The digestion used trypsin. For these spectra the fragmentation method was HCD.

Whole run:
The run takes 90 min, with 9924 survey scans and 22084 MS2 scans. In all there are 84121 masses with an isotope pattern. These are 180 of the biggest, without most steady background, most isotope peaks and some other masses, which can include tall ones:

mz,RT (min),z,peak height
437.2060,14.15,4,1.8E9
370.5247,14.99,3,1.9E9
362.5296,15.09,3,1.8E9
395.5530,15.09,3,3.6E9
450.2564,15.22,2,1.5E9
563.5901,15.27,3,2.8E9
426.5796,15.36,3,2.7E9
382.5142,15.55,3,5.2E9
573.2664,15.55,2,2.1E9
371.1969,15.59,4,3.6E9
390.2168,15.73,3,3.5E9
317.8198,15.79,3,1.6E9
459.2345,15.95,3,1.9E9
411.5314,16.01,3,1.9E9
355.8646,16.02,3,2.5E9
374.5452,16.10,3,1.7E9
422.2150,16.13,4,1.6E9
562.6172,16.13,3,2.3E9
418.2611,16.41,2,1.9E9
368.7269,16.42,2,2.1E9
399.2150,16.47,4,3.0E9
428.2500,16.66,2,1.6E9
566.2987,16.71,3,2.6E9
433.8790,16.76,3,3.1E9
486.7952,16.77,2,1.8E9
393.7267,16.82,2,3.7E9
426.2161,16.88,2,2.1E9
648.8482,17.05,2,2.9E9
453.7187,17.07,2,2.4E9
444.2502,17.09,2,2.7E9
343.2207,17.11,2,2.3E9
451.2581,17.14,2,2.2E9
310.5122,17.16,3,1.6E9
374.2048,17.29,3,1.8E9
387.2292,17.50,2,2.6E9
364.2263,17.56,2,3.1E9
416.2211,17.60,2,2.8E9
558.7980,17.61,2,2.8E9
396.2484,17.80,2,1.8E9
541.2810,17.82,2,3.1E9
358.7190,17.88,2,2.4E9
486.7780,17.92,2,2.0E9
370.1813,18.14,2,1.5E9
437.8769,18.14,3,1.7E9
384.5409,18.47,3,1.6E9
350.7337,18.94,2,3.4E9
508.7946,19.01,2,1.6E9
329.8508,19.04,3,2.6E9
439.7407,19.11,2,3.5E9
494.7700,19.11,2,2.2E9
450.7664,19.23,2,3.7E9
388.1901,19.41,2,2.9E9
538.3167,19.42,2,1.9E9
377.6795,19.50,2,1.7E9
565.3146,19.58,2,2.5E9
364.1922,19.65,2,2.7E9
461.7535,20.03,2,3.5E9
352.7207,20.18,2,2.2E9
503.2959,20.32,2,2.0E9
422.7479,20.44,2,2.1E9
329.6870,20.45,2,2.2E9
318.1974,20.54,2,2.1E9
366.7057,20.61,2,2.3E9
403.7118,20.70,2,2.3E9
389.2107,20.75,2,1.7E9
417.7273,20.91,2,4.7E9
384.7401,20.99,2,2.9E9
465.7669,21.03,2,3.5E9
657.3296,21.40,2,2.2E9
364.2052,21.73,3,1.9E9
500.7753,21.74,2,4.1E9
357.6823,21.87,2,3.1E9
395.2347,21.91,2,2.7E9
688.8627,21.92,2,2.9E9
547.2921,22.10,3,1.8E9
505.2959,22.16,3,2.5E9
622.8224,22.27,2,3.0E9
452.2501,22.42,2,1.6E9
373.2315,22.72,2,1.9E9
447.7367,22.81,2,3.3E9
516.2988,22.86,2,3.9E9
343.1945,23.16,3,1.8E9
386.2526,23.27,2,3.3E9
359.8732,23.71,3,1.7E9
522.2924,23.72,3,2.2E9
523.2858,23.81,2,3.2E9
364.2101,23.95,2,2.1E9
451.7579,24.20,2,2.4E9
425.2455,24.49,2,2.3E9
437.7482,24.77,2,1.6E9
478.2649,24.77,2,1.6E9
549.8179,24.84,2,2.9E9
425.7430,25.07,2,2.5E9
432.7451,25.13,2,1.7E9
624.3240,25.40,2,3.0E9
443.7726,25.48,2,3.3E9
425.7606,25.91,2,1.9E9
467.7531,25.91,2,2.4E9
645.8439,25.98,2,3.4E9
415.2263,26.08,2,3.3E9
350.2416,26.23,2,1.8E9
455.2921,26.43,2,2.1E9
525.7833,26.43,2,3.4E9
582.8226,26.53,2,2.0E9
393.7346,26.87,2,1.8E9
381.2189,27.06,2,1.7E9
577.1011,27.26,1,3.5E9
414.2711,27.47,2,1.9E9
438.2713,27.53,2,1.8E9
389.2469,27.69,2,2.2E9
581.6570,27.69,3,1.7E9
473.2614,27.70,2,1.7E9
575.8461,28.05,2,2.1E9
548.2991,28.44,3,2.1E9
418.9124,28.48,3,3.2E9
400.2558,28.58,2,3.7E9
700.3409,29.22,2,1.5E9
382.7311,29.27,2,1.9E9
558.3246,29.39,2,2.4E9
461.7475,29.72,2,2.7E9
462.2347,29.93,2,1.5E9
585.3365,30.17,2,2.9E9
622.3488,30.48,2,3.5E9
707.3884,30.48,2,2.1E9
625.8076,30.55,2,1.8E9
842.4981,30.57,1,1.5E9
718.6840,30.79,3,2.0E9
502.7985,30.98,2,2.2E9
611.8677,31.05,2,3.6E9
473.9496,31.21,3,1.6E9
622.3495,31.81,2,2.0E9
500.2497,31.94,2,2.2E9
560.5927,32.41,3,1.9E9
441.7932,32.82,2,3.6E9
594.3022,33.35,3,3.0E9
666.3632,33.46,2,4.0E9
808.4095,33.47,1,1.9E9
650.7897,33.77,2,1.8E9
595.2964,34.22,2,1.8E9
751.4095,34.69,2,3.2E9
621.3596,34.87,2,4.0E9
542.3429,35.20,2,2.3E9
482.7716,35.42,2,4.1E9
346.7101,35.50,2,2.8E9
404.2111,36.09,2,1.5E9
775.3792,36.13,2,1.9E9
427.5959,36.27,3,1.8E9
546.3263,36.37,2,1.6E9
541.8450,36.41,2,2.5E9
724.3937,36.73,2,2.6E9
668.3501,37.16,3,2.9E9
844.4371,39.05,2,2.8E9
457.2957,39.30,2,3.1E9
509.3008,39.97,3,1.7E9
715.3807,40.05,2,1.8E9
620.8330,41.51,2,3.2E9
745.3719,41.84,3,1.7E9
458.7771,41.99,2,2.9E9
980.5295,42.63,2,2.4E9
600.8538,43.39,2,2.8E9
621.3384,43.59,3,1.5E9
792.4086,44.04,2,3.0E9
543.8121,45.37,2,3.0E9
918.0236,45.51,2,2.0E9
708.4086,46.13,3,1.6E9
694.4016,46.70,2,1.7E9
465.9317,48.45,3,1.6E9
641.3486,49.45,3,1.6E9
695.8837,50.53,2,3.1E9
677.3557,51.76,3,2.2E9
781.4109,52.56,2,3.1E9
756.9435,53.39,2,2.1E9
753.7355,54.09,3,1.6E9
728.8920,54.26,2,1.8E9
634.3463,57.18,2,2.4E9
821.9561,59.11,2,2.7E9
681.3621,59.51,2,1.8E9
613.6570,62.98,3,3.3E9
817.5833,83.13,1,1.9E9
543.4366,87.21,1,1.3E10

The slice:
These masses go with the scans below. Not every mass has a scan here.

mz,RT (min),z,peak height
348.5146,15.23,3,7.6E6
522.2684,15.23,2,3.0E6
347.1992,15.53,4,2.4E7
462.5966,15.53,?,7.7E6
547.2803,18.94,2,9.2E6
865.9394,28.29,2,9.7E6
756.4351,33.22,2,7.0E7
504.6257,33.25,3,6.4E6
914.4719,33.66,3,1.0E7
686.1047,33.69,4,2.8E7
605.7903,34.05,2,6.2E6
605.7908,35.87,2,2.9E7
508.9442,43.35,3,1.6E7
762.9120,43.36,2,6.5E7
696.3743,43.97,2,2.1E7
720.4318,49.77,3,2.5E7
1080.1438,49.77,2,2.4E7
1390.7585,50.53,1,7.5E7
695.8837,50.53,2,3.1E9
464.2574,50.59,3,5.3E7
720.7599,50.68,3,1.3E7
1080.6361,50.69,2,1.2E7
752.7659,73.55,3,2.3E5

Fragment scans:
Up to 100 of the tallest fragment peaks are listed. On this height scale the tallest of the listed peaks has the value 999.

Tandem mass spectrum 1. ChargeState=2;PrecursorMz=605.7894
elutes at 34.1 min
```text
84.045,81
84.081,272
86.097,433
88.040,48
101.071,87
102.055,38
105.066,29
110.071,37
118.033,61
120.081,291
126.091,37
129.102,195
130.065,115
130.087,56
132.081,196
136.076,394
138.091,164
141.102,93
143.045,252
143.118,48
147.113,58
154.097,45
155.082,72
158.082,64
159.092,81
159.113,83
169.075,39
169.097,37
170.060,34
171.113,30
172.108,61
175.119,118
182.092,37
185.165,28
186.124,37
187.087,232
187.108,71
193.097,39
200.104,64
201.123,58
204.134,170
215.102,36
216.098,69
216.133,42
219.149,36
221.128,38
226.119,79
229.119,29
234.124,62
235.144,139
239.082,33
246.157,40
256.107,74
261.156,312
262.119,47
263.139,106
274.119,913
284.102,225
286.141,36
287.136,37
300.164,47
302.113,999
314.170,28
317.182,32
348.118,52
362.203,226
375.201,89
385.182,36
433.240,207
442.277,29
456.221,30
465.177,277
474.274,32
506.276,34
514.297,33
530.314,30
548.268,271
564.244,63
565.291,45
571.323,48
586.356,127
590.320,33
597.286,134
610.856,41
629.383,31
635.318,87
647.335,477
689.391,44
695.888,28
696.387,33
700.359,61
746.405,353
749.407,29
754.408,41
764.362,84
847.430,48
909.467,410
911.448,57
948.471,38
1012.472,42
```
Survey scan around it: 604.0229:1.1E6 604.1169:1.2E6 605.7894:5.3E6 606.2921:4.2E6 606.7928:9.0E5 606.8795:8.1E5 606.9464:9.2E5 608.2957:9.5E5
Annotation: none
Interpretation: no reliable match

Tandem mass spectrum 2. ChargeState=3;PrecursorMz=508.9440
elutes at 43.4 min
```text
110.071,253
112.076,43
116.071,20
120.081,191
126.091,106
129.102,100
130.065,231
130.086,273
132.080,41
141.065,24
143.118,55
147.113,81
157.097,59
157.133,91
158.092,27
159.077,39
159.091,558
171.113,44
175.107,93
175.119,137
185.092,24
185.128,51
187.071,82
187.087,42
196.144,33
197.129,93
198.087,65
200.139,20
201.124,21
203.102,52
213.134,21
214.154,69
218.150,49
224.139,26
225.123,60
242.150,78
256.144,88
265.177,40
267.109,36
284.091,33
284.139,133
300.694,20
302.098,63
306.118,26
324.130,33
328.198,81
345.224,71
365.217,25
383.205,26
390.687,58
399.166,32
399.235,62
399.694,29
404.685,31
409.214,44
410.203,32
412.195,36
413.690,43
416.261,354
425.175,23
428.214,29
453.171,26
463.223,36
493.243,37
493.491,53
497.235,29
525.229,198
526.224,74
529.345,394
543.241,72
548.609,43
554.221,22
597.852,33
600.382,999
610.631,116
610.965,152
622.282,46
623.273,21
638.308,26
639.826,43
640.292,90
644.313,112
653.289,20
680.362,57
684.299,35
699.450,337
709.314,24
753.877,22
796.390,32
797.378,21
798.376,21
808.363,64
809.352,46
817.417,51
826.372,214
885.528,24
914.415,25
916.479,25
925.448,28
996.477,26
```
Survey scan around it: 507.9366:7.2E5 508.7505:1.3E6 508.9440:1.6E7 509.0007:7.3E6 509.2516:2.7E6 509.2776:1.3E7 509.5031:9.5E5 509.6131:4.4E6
Annotation:
175.119 y1
345.224 y2
416.261 y3
529.345 y4
265.177 y4^2
600.382 y5
300.694 y5^2
699.450 y6
885.528 y7
242.150 b2
428.214 b4
543.241 b5
640.292 b6
826.372 b7
925.448 b8
996.477 b9
158.092 y1-NH3
328.198 y2-NH3
399.235 y3-NH3
224.139 b2-H2O
225.123 b2-NH3
410.203 b4-H2O
525.229 b5-H2O
622.282 b6-H2O
808.363 b7-H2O
809.352 b7-NH3
214.154 a2
798.376 a7
157.133 int. AI-CO
159.077 int. GE-CO
171.113 int. LG
185.128 int. AI
187.071 int. GE
256.144 int. PW-CO
284.139 int. PW
302.098 int. GED
383.205 int. PWV
399.166 int. DPW
126.091 immonium K(ac)-NH3
143.118 immonium K(ac)
159.091 immonium W
Interpretation: QLGEDPWVAIAK[Acetyl]R
Chance of being right: 90%

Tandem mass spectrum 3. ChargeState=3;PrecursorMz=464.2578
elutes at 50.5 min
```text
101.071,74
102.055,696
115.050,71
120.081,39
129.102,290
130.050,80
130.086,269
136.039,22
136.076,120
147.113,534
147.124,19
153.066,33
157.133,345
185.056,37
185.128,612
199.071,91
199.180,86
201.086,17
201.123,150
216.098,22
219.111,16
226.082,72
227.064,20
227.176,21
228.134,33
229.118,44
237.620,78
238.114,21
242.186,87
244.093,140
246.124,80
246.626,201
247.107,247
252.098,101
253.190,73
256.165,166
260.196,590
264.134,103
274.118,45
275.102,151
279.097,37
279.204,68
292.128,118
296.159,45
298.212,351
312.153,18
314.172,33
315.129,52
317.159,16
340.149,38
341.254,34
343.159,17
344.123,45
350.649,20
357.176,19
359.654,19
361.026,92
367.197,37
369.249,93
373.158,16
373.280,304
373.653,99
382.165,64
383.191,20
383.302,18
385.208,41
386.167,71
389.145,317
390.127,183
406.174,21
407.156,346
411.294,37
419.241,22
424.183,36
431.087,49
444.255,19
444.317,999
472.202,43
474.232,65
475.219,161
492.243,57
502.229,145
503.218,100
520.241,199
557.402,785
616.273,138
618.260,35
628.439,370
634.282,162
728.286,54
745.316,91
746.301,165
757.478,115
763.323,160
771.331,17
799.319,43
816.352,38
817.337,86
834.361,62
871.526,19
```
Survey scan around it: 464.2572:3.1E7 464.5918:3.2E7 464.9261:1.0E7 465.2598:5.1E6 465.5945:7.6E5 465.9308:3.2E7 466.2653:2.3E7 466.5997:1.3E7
Annotation:
147.113 y1
260.196 y2
373.280 y3
444.317 y4
557.402 y5
279.204 y5^2
628.439 y6
757.478 y7
871.526 y8
292.128 b2
407.156 b3
520.241 b4
634.282 b5
763.323 b6
834.361 b7
129.102 y1-H2O
130.086 y1-NH3
242.186 y2-H2O
274.118 b2-H2O
275.102 b2-NH3
389.145 b3-H2O
390.127 b3-NH3
502.229 b4-H2O
503.218 b4-NH3
616.273 b5-H2O
745.316 b6-H2O
746.301 b6-NH3
816.352 b7-H2O
817.337 b7-NH3
101.071 a1
264.134 a2
492.243 a4
157.133 int. AI-CO
185.128 int. AI
199.180 int. LL-CO
201.086 int. EA
201.123 int. DI-CO
216.098 int. NE-CO
226.082 int. NE-H2O
227.176 int. LL
228.134 int. IN
229.118 int. DI
244.093 int. NE
256.165 int. AIA
279.097 int. YD
296.159 int. EAI-H2O
298.212 int. IAL
314.172 int. EAI
315.129 int. NEA
343.159 int. DIN
357.176 int. INE
369.249 int. AIAL
385.208 int. EAIA
411.294 int. IALL
472.202 int. DINE
102.055 immonium E
136.076 immonium Y
Interpretation: QYDINEAIALLK
Chance of being right: 99%

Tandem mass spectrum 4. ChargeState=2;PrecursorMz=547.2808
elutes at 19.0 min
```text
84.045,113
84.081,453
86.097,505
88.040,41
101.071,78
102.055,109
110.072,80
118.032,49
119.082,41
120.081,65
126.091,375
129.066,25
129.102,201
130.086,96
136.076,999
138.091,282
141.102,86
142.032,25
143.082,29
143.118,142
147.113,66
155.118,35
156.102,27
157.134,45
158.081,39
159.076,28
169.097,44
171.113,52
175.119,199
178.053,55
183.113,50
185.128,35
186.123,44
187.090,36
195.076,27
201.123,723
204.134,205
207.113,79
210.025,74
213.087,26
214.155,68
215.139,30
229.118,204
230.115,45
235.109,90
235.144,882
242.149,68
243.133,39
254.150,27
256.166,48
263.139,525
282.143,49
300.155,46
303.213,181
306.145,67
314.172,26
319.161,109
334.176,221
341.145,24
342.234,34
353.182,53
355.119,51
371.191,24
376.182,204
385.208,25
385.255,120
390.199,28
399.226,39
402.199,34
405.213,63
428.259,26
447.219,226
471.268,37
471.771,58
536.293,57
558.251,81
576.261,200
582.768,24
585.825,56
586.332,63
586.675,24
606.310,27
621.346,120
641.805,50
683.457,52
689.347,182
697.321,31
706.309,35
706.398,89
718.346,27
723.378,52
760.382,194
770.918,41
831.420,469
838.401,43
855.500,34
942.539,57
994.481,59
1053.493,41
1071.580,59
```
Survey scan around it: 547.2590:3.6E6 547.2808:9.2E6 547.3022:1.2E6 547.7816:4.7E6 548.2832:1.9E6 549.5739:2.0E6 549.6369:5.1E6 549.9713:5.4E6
Annotation:
147.113 y1
319.161 y2
376.182 y3
447.219 y4
576.261 y5
689.347 y6
760.382 y7
831.420 y8
994.481 y9
263.139 b2
334.176 b3
405.213 b4
129.102 y1-H2O
130.086 y1-NH3
558.251 y5-H2O
235.144 a2
101.071 int. AG-CO
129.066 int. AG
143.082 int. AA
157.134 int. AI-CO
185.128 int. AI
207.113 int. YA-CO
215.139 int. IE-CO
235.109 int. YA
243.133 int. IE
256.166 int. AAI
306.145 int. YAA
314.172 int. AIE
371.191 int. IEAG
385.208 int. AAIE
84.045 immonium E-H2O
84.081 immonium K-NH3
86.097 immonium L/I
102.055 immonium E
136.076 immonium Y
Interpretation: VYAAIEAGD[Carbamidomethyl]K
Chance of being right: 75%

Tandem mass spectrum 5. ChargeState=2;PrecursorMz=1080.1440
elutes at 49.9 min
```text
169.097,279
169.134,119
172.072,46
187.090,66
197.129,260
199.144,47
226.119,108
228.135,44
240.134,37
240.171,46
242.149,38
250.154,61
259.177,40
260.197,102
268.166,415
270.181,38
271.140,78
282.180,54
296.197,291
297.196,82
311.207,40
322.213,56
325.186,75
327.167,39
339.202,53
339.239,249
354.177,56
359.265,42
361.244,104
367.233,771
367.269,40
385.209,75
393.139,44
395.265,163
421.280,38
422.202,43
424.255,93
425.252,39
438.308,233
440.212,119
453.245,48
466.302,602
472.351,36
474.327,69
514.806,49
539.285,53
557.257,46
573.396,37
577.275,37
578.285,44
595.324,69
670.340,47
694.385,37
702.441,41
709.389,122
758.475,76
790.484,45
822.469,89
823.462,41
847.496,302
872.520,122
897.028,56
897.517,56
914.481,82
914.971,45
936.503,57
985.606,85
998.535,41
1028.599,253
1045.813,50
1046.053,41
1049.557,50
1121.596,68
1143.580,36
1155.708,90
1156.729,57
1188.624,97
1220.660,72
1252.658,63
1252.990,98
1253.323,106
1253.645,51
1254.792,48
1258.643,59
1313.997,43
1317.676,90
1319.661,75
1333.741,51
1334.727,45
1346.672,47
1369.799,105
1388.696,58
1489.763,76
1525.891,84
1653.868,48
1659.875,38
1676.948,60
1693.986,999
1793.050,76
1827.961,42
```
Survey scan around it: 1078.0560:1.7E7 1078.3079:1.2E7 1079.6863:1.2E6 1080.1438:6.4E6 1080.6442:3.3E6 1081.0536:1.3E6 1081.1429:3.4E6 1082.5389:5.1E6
Annotation:
260.197 y2
361.244 y3
474.327 y4
573.396 y5
758.475 y7
872.520 y8
985.606 y9
1155.708 y10
1369.799 y12
1525.891 y14
1693.986 y16
847.496 y16^2
1793.050 y17
897.028 y17^2
169.097 b2
268.166 b3
367.233 b4
466.302 b5
790.484 b9
1676.948 y16-NH3
250.154 b3-H2O
240.171 a3
339.239 a4
438.308 a5
169.134 int. PV-CO
172.072 int. NG
197.129 int. PV
199.144 int. VV
226.119 int. PAG
228.135 int. IN
270.181 int. VK[Acetyl]
296.197 int. PVV
325.186 int. VPAG
385.209 int. DVK[Acetyl]
395.265 int. PVVV
440.212 int. PAGVD
539.285 int. PAGVDV
Interpretation: APVVVPAGVDVK[Acetyl]INGQVITIK
Chance of being right: 90%

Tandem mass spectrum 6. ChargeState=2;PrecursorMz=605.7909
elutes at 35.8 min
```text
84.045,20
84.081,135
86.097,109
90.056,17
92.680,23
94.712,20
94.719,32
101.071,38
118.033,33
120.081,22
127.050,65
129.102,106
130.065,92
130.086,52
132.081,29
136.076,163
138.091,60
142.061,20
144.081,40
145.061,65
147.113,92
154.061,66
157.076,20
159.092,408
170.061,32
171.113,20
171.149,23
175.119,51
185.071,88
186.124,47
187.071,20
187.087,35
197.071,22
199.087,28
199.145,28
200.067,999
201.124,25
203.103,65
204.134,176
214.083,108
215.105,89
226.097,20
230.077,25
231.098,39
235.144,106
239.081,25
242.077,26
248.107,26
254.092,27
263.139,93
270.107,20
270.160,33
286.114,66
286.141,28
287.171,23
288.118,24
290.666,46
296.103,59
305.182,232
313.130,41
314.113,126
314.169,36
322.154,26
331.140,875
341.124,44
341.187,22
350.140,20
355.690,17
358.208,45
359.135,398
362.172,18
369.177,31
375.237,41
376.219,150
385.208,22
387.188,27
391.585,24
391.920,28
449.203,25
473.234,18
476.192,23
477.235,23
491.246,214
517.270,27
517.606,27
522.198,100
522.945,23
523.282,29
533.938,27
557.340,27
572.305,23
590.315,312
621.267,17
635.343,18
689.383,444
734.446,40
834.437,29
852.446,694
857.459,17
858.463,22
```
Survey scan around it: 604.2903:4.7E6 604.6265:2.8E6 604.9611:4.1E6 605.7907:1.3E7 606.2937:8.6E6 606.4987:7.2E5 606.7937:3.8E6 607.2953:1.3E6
Annotation:
147.113 y1
204.134 y2
305.182 y3
376.219 y4
491.246 y5
590.315 y6
689.383 y7
852.446 y8
359.135 b2
522.198 b3
621.267 b4
129.102 y1-H2O
130.086 y1-NH3
186.124 y2-H2O
287.171 y3-H2O
358.208 y4-H2O
473.234 y5-H2O
572.305 y6-H2O
834.437 y8-H2O
341.124 b2-H2O
145.061 a1
331.140 a2
171.149 int. VV-CO
187.071 int. DA
199.145 int. VV
215.105 int. VD
235.144 int. YV-CO
263.139 int. YV
270.107 int. DAT-H2O
286.141 int. VDA
288.118 int. DAT
314.169 int. VVD
385.208 int. VVDA
387.188 int. VDAT
477.235 int. YVVD
84.081 immonium K-NH3
136.076 immonium Y
159.092 immonium W
Interpretation: [Carbamidomethyl]-DWYVVDATGK
Chance of being right: 45%
Not ruled out: D[Carbamidomethyl]WYVVDATGK - 20%

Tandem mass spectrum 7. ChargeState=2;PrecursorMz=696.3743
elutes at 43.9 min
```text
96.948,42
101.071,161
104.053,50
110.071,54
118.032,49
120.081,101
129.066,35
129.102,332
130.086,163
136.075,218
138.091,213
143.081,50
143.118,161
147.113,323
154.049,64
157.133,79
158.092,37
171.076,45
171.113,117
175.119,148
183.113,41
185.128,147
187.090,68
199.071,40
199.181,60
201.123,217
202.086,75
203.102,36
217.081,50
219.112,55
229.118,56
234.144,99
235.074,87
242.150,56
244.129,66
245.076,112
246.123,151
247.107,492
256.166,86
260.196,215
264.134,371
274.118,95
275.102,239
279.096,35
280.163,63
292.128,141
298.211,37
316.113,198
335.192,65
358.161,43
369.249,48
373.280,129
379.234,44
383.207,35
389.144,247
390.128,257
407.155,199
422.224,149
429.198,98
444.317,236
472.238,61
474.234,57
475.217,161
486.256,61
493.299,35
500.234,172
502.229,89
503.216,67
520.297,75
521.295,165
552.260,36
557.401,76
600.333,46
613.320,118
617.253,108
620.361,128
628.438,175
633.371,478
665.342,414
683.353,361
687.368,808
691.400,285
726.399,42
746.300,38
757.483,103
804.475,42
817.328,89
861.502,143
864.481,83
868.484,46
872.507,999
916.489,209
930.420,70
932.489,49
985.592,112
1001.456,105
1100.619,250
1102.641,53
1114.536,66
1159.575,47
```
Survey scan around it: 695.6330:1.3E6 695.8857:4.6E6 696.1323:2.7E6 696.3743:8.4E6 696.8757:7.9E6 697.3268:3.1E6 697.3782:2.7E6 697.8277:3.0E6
Compared with scan 3, the neutral mass is about 0.98 Da heavier. Recurring here: scan 3's b3, y1, y2, y3, y4, y5, y6 and y7. Shifted by that mass: scan 3's y8 to 872.507.
Annotation:
147.113 y1
260.196 y2
373.280 y3
444.317 y4
557.401 y5
628.438 y6
757.483 y7
872.507 y8
985.592 y9
493.299 y9^2
1100.619 y10
292.128 b2
407.155 b3
129.102 y1-H2O
130.086 y1-NH3
274.118 b2-H2O
275.102 b2-NH3
389.144 b3-H2O
390.128 b3-NH3
502.229 b4-H2O
503.216 b4-NH3
617.253 b5-H2O
746.300 b6-H2O
817.328 b7-H2O
930.420 b8-H2O
1001.456 b9-H2O
1114.536 b10-H2O
101.071 a1
264.134 a2
687.368 prec-H2O^2
157.133 int. AI-CO
185.128 int. AI
201.123 int. DI-CO
217.081 int. N[Deamidated]E-CO
229.118 int. DI
245.076 int. N[Deamidated]E
256.166 int. AIA
279.096 int. YD
298.211 int. IAL
316.113 int. N[Deamidated]EA
358.161 int. IN[Deamidated]E
369.249 int. AIAL
429.198 int. IN[Deamidated]EA
136.075 immonium Y
Interpretation: QYDIN[Deamidated]EAIALLK
Chance of being right: 99%

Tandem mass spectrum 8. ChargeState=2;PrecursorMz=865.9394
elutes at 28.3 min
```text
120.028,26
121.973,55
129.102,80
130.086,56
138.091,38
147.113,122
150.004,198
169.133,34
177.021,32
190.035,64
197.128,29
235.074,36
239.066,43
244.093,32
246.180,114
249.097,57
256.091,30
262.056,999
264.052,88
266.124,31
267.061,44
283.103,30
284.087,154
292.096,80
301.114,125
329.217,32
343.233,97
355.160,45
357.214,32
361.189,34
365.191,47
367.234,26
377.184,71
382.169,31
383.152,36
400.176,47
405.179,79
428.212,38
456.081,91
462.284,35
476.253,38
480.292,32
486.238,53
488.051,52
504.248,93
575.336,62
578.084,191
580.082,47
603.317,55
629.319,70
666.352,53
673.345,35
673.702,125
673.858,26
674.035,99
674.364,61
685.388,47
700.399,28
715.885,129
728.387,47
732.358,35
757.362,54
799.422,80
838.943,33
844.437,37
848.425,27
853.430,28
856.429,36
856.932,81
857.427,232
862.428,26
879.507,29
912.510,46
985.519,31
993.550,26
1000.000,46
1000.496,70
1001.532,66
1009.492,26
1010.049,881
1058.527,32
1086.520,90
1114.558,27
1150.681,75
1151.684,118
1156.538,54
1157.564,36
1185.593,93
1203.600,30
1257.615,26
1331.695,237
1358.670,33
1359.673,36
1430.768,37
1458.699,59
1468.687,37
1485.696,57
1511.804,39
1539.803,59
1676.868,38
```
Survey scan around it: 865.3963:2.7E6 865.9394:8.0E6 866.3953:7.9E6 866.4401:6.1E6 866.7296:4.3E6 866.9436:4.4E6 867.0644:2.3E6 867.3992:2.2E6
Annotation:
147.113 y1
246.180 y2
575.336 y5
844.437 y8
1331.695 y12
666.352 y12^2
1430.768 y13
715.885 y13^2
301.114 b2
1156.538 b10
1485.696 b13
129.102 y1-H2O
130.086 y1-NH3
357.214 y3-H2O
673.345 y6-NH3
365.191 y7-H2O^2
283.103 b2-H2O
284.087 b2-NH3
382.169 b3-H2O
383.152 b3-NH3
856.932 prec-H2O^2
857.427 prec-NH3^2
Interpretation: QD[Carbamidomethyl]VPSFRPGDTVEVK
Chance of being right: 20%
Not ruled out: [Carbamidomethyl]-QDVPSFRPGDTVEVK - 15%

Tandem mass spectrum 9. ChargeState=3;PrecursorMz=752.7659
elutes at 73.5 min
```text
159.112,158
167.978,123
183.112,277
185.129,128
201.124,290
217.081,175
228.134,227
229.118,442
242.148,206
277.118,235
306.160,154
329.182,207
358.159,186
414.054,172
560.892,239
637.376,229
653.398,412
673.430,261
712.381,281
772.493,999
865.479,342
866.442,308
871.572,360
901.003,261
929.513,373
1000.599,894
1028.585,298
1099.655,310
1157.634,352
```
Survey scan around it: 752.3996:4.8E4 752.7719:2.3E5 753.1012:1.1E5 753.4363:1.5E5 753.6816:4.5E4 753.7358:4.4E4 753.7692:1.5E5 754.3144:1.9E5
Annotation: none
Interpretation: unassigned

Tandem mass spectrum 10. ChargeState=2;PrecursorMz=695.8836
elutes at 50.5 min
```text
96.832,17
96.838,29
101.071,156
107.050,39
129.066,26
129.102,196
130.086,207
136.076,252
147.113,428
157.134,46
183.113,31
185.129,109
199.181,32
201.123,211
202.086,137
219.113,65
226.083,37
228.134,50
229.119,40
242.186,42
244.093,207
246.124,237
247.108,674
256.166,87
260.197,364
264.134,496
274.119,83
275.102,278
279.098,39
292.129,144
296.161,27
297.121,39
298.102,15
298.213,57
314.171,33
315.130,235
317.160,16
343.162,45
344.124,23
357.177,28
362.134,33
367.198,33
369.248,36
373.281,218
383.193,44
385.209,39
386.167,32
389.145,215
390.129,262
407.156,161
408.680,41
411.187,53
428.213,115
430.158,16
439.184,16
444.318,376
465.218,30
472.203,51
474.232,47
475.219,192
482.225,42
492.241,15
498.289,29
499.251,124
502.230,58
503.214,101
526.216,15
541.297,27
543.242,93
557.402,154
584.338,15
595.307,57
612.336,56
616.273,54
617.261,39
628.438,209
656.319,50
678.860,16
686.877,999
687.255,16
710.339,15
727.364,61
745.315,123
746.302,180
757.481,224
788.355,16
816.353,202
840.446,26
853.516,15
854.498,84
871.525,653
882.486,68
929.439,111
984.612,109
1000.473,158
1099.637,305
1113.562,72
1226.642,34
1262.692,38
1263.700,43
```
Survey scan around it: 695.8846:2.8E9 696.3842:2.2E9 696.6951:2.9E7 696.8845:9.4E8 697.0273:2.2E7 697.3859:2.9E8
The same neutral mass as scan 3, at another charge and at about the same time. The peaks in common include scan 3's y1, y2, y3, y4, y5, y6, y7 and y8.
Annotation:
147.113 y1
260.197 y2
373.281 y3
444.318 y4
557.402 y5
628.438 y6
757.481 y7
871.525 y8
984.612 y9
1099.637 y10
1262.692 y11
292.129 b2
407.156 b3
129.102 y1-H2O
130.086 y1-NH3
242.186 y2-H2O
853.516 y8-H2O
854.498 y8-NH3
274.119 b2-H2O
275.102 b2-NH3
389.145 b3-H2O
390.129 b3-NH3
502.230 b4-H2O
503.214 b4-NH3
616.273 b5-H2O
617.261 b5-NH3
745.315 b6-H2O
746.302 b6-NH3
816.353 b7-H2O
929.439 b8-H2O
1000.473 b9-H2O
1113.562 b10-H2O
1226.642 b11-H2O
101.071 a1
264.134 a2
686.877 prec-H2O^2
157.134 int. AI-CO
185.129 int. AI
201.123 int. DI-CO
226.083 int. NE-H2O
228.134 int. IN
229.119 int. DI
244.093 int. NE
256.166 int. AIA
279.098 int. YD
296.161 int. EAI-H2O
297.121 int. NEA-H2O
298.213 int. IAL
314.171 int. EAI
315.130 int. NEA
343.162 int. DIN
357.177 int. INE
369.248 int. AIAL
385.209 int. EAIA
428.213 int. INEA
472.203 int. DINE
136.076 immonium Y
1263.700 y11+i
Interpretation: QYDINEAIALLK
Chance of being right: 99%

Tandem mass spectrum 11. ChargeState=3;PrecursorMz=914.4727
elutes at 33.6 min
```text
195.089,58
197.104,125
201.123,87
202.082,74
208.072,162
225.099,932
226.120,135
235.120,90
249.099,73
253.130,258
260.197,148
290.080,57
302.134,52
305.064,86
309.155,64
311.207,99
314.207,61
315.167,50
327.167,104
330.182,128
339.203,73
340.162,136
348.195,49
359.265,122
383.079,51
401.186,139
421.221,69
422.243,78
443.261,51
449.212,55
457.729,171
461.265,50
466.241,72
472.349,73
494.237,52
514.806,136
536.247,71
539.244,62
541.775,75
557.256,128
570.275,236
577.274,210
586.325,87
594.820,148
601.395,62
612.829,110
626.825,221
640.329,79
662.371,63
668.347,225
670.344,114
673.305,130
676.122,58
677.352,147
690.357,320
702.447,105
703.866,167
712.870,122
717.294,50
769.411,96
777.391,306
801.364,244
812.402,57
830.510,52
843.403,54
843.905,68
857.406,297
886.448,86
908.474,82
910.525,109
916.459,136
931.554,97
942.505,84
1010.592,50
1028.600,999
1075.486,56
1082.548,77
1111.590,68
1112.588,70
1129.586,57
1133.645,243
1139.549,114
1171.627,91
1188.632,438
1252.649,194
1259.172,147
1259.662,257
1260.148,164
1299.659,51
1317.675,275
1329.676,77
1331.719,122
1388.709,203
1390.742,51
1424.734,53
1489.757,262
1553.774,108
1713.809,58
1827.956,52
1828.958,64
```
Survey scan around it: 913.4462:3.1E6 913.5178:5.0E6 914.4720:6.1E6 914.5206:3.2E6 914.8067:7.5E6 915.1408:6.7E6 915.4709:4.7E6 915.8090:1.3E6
Annotation:
260.197 y2
359.265 y3
472.349 y4
601.395 y5
702.447 y6
830.510 y7
931.554 y8
1028.600 y9
514.806 y9^2
1188.632 y10
594.820 y10^2
1317.675 y11
1388.709 y12
1489.757 y13
1827.956 y17
1259.172 y23^2
225.099 b2
421.221 b4
536.247 b5
673.305 b6
801.364 b7
401.186 b7^2
457.729 b8^2
1082.548 b10
541.775 b10^2
1139.549 b11
1252.649 b12
626.825 b12^2
677.352 b13^2
1424.734 b14
712.870 b14^2
1553.774 b15
777.391 b15^2
1713.809 b16
857.406 b16^2
1010.592 y9-H2O
1299.659 y11-H2O
449.212 b8-NH3^2
668.347 b13-H2O^2
703.866 b14-H2O^2
197.104 a2
908.474 prec-H2O^3
226.120 int. PAG
235.120 int. HP
290.080 int. EC[Carbamidomethyl]
302.134 int. TAE
309.155 int. PTQ-H2O
327.167 int. PTQ
339.203 int. QLP
494.237 int. DHQL
557.256 int. PTQTE
577.274 int. PVDHQ
670.344 int. PTQTEI
690.357 int. PVDHQL
1828.958 y17+i
Interpretation: SHPVDHQLPAGITAEC[Carbamidomethyl]PTQTEIVLK
Chance of being right: 99%

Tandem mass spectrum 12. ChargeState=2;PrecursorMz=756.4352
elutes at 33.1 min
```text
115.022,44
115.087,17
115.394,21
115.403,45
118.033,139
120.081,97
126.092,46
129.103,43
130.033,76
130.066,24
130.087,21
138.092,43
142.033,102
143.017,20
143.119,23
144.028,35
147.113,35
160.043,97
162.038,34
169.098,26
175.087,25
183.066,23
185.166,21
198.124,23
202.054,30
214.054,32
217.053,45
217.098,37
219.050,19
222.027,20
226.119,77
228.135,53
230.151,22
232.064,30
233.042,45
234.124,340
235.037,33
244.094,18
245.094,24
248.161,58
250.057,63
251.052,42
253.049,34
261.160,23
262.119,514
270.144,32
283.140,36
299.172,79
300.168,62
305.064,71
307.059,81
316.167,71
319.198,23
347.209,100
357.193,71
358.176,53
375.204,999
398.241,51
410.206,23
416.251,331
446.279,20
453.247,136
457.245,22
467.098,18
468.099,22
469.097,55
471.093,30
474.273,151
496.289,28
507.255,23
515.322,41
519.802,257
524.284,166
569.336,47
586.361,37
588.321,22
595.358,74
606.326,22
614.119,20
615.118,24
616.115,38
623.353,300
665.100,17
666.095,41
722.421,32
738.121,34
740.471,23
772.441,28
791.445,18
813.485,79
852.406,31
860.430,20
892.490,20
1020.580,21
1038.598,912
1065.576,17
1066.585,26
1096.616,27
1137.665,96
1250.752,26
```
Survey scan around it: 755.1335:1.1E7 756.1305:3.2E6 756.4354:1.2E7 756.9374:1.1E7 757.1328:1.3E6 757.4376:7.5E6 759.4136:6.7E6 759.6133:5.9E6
Annotation:
147.113 y1
248.161 y2
319.198 y3
416.251 y4
515.322 y5
586.361 y6
813.485 y8
1038.598 y10
519.802 y10^2
1137.665 y11
569.336 y11^2
1250.752 y12
262.119 b2
375.204 b3
474.273 b4
1096.616 b10
129.103 y1-H2O
130.087 y1-NH3
230.151 y2-H2O
398.241 y4-H2O
1020.580 y10-H2O
245.094 b2-NH3
357.193 b3-H2O
358.176 b3-NH3
457.245 b4-NH3
234.124 a2
347.209 a3
446.279 a4
169.098 int. PA
198.124 int. PQ-CO
226.119 int. PQ
228.135 int. GK[Acetyl]
261.160 int. FL
270.144 int. PAT
283.140 int. PQG
299.172 int. GK[Acetyl]A
453.247 int. PQGK[Acetyl]
524.284 int. PQGK[Acetyl]A
623.353 int. PQGK[Acetyl]AV
120.081 immonium F
126.092 immonium K(ac)-NH3
143.119 immonium K(ac)
Interpretation: NFLVPQGK[Acetyl]AVPATK
Chance of being right: 90%

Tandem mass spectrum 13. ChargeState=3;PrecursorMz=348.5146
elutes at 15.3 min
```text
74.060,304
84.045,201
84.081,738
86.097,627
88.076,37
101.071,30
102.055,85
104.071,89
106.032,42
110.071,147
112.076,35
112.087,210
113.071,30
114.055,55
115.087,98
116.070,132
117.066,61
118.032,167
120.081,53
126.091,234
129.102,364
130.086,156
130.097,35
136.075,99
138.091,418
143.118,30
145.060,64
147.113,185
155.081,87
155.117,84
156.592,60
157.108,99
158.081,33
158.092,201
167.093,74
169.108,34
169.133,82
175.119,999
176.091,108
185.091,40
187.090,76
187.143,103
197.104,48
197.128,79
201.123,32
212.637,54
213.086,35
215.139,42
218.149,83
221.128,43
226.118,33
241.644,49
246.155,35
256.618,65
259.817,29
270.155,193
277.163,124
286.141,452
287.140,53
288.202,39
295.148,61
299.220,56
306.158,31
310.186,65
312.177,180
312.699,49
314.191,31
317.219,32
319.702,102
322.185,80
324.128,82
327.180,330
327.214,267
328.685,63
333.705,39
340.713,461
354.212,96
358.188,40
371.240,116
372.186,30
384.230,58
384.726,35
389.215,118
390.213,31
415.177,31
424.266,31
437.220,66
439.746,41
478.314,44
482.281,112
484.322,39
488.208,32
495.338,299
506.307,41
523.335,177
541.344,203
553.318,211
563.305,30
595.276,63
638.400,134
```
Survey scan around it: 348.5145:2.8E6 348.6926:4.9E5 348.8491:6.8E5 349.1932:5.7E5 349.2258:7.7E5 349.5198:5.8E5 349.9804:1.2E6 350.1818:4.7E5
Annotation:
175.119 y1
312.177 y2
156.592 y2^2
482.281 y3
241.644 y3^2
553.318 y4
277.163 y4^2
333.705 y5^2
384.230 y6^2
157.108 y1-H2O
158.092 y1-NH3
295.148 y2-NH3
439.746 y7-H2O^2
213.086 b2-CH4SO
327.180 prec-CH4SO^3
74.060 immonium T
84.045 immonium E-H2O
86.097 immonium L/I
102.055 immonium E
110.071 immonium H
112.087 immonium R-NH3
126.091 immonium K(ac)-NH3
143.118 immonium K(ac)
Interpretation: M[Oxidation]ETIAK[Acetyl]HR
Chance of being right: 90%

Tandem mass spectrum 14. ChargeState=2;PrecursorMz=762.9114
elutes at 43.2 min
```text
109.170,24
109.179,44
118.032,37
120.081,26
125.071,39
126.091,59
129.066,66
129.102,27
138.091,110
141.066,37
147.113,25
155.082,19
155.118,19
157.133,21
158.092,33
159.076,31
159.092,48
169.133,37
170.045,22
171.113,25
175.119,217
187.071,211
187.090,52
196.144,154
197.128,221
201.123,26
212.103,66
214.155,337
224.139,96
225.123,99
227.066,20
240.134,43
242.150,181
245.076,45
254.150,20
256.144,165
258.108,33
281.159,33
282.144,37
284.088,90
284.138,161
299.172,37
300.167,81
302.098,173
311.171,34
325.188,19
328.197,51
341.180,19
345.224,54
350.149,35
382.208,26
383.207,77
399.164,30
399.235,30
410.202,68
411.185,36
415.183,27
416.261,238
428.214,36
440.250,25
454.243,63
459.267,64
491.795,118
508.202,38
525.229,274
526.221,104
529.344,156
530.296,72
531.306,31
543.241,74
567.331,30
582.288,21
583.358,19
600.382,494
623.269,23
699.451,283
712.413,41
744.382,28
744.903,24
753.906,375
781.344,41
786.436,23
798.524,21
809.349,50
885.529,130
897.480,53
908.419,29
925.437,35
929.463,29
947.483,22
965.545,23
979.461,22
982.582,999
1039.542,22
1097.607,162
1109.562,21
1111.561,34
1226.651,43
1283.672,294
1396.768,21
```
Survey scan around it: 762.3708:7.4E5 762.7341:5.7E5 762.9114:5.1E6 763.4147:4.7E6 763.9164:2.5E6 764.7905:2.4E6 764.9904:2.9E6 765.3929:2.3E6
The same neutral mass as scan 2, at another charge and at about the same time. Shared peaks include scan 2's b8, y1, y2, y3, y4, y5, y6 and y7.
Annotation:
175.119 y1
345.224 y2
416.261 y3
529.344 y4
600.382 y5
699.451 y6
885.529 y7
982.582 y8
491.795 y8^2
1097.607 y9
1226.651 y10
1283.672 y11
1396.768 y12
242.150 b2
299.172 b3
428.214 b4
543.241 b5
925.437 b8
1109.562 b10
158.092 y1-NH3
328.197 y2-NH3
399.235 y3-NH3
583.358 y5-NH3
224.139 b2-H2O
225.123 b2-NH3
281.159 b3-H2O
282.144 b3-NH3
410.202 b4-H2O
411.185 b4-NH3
525.229 b5-H2O
623.269 b6-NH3
809.349 b7-NH3
908.419 b8-NH3
214.155 a2
753.906 prec-H2O^2
159.076 int. GE-CO
171.113 int. LG
187.071 int. GE
227.066 int. ED-H2O
245.076 int. ED
256.144 int. PW-CO
284.088 int. GED-H2O
284.138 int. PW
302.098 int. GED
383.207 int. PWV
399.164 int. DPW
415.183 int. LGED
454.243 int. PWVA
567.331 int. PWVAI
126.091 immonium K(ac)-NH3
159.092 immonium W
Interpretation: QLGEDPWVAIAK[Acetyl]R
Chance of being right: 90%

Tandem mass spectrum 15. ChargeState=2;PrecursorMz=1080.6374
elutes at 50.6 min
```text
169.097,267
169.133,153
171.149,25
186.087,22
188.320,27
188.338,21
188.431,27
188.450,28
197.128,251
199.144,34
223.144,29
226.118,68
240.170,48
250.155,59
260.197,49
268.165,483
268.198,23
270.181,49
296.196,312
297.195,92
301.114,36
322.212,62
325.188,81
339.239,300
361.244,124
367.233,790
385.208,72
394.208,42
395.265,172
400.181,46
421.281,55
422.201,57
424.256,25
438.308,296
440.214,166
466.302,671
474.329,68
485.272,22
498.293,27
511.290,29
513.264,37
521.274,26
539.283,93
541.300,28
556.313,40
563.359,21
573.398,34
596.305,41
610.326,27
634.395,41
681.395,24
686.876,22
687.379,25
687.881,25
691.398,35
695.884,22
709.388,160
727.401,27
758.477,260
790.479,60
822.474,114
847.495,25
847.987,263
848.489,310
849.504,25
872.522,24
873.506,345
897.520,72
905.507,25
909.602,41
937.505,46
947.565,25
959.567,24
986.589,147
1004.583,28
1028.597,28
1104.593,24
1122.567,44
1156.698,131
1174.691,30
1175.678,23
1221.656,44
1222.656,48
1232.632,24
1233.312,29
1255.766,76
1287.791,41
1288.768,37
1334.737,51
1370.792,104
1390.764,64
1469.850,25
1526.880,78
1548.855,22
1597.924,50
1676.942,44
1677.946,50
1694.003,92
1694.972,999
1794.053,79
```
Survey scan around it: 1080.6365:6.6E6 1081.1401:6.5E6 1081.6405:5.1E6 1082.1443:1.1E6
Compared with scan 5, this peptide measures about 0.99 Da heavier. Shared peaks include scan 5's b5, b9, y2, y3, y4, y5, y7 and y8. Shifted by that mass, divided by the ion's charge: scan 5's y10 to 1156.698, y12 to 1370.792, y14 to 1526.880, y16 to 1694.972, y16^2 to 847.987.
Annotation:
260.197 y2
361.244 y3
474.329 y4
573.398 y5
758.477 y7
872.522 y8
1156.698 y10
1255.766 y11
1370.792 y12
1469.850 y13
1526.880 y14
1597.924 y15
1694.972 y16
847.987 y16^2
1794.053 y17
897.520 y17^2
169.097 b2
268.165 b3
367.233 b4
466.302 b5
563.359 b6
634.395 b7
790.479 b9
905.507 b10
1004.583 b11
1175.678 b12
1288.768 b13
1676.942 y16-H2O
1677.946 y16-NH3
250.155 b3-H2O
240.170 a3
339.239 a4
438.308 a5
169.133 int. PV-CO
171.149 int. VV-CO
186.087 int. GQ
197.128 int. PV
199.144 int. VV
226.118 int. PAG
296.196 int. PVV
325.188 int. VPAG
395.265 int. PVVV
440.214 int. PAGVD
485.272 int. VDVK[Carbamyl]
539.283 int. PAGVDV
848.489 y16^2+i
Interpretation: APVVVPAGVDVK[Carbamyl]INGQVITIK
Chance of being right: 90%

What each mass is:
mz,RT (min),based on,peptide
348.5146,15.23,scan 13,M[Oxidation]ETIAK[Acetyl]HR
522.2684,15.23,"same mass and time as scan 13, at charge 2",M[Oxidation]ETIAK[Acetyl]HR
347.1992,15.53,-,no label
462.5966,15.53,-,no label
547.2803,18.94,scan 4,VYAAIEAGD[Carbamidomethyl]K (uncertain)
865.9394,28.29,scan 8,QD[Carbamidomethyl]VPSFRPGDTVEVK (only a guess)
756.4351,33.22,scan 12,NFLVPQGK[Acetyl]AVPATK
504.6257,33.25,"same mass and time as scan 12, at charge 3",NFLVPQGK[Acetyl]AVPATK
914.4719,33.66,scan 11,SHPVDHQLPAGITAEC[Carbamidomethyl]PTQTEIVLK
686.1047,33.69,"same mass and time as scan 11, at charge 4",SHPVDHQLPAGITAEC[Carbamidomethyl]PTQTEIVLK
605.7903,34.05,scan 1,no label
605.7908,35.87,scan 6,[Carbamidomethyl]-DWYVVDATGK (only a guess)
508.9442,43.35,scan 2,QLGEDPWVAIAK[Acetyl]R
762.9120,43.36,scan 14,QLGEDPWVAIAK[Acetyl]R
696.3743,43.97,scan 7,QYDIN[Deamidated]EAIALLK
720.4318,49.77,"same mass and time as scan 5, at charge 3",APVVVPAGVDVK[Acetyl]INGQVITIK
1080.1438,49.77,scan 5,APVVVPAGVDVK[Acetyl]INGQVITIK
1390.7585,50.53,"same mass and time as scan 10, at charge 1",QYDINEAIALLK
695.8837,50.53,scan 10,QYDINEAIALLK
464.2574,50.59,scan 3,QYDINEAIALLK
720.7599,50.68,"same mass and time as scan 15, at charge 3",APVVVPAGVDVK[Carbamyl]INGQVITIK
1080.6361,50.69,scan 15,APVVVPAGVDVK[Carbamyl]INGQVITIK
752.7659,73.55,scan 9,no label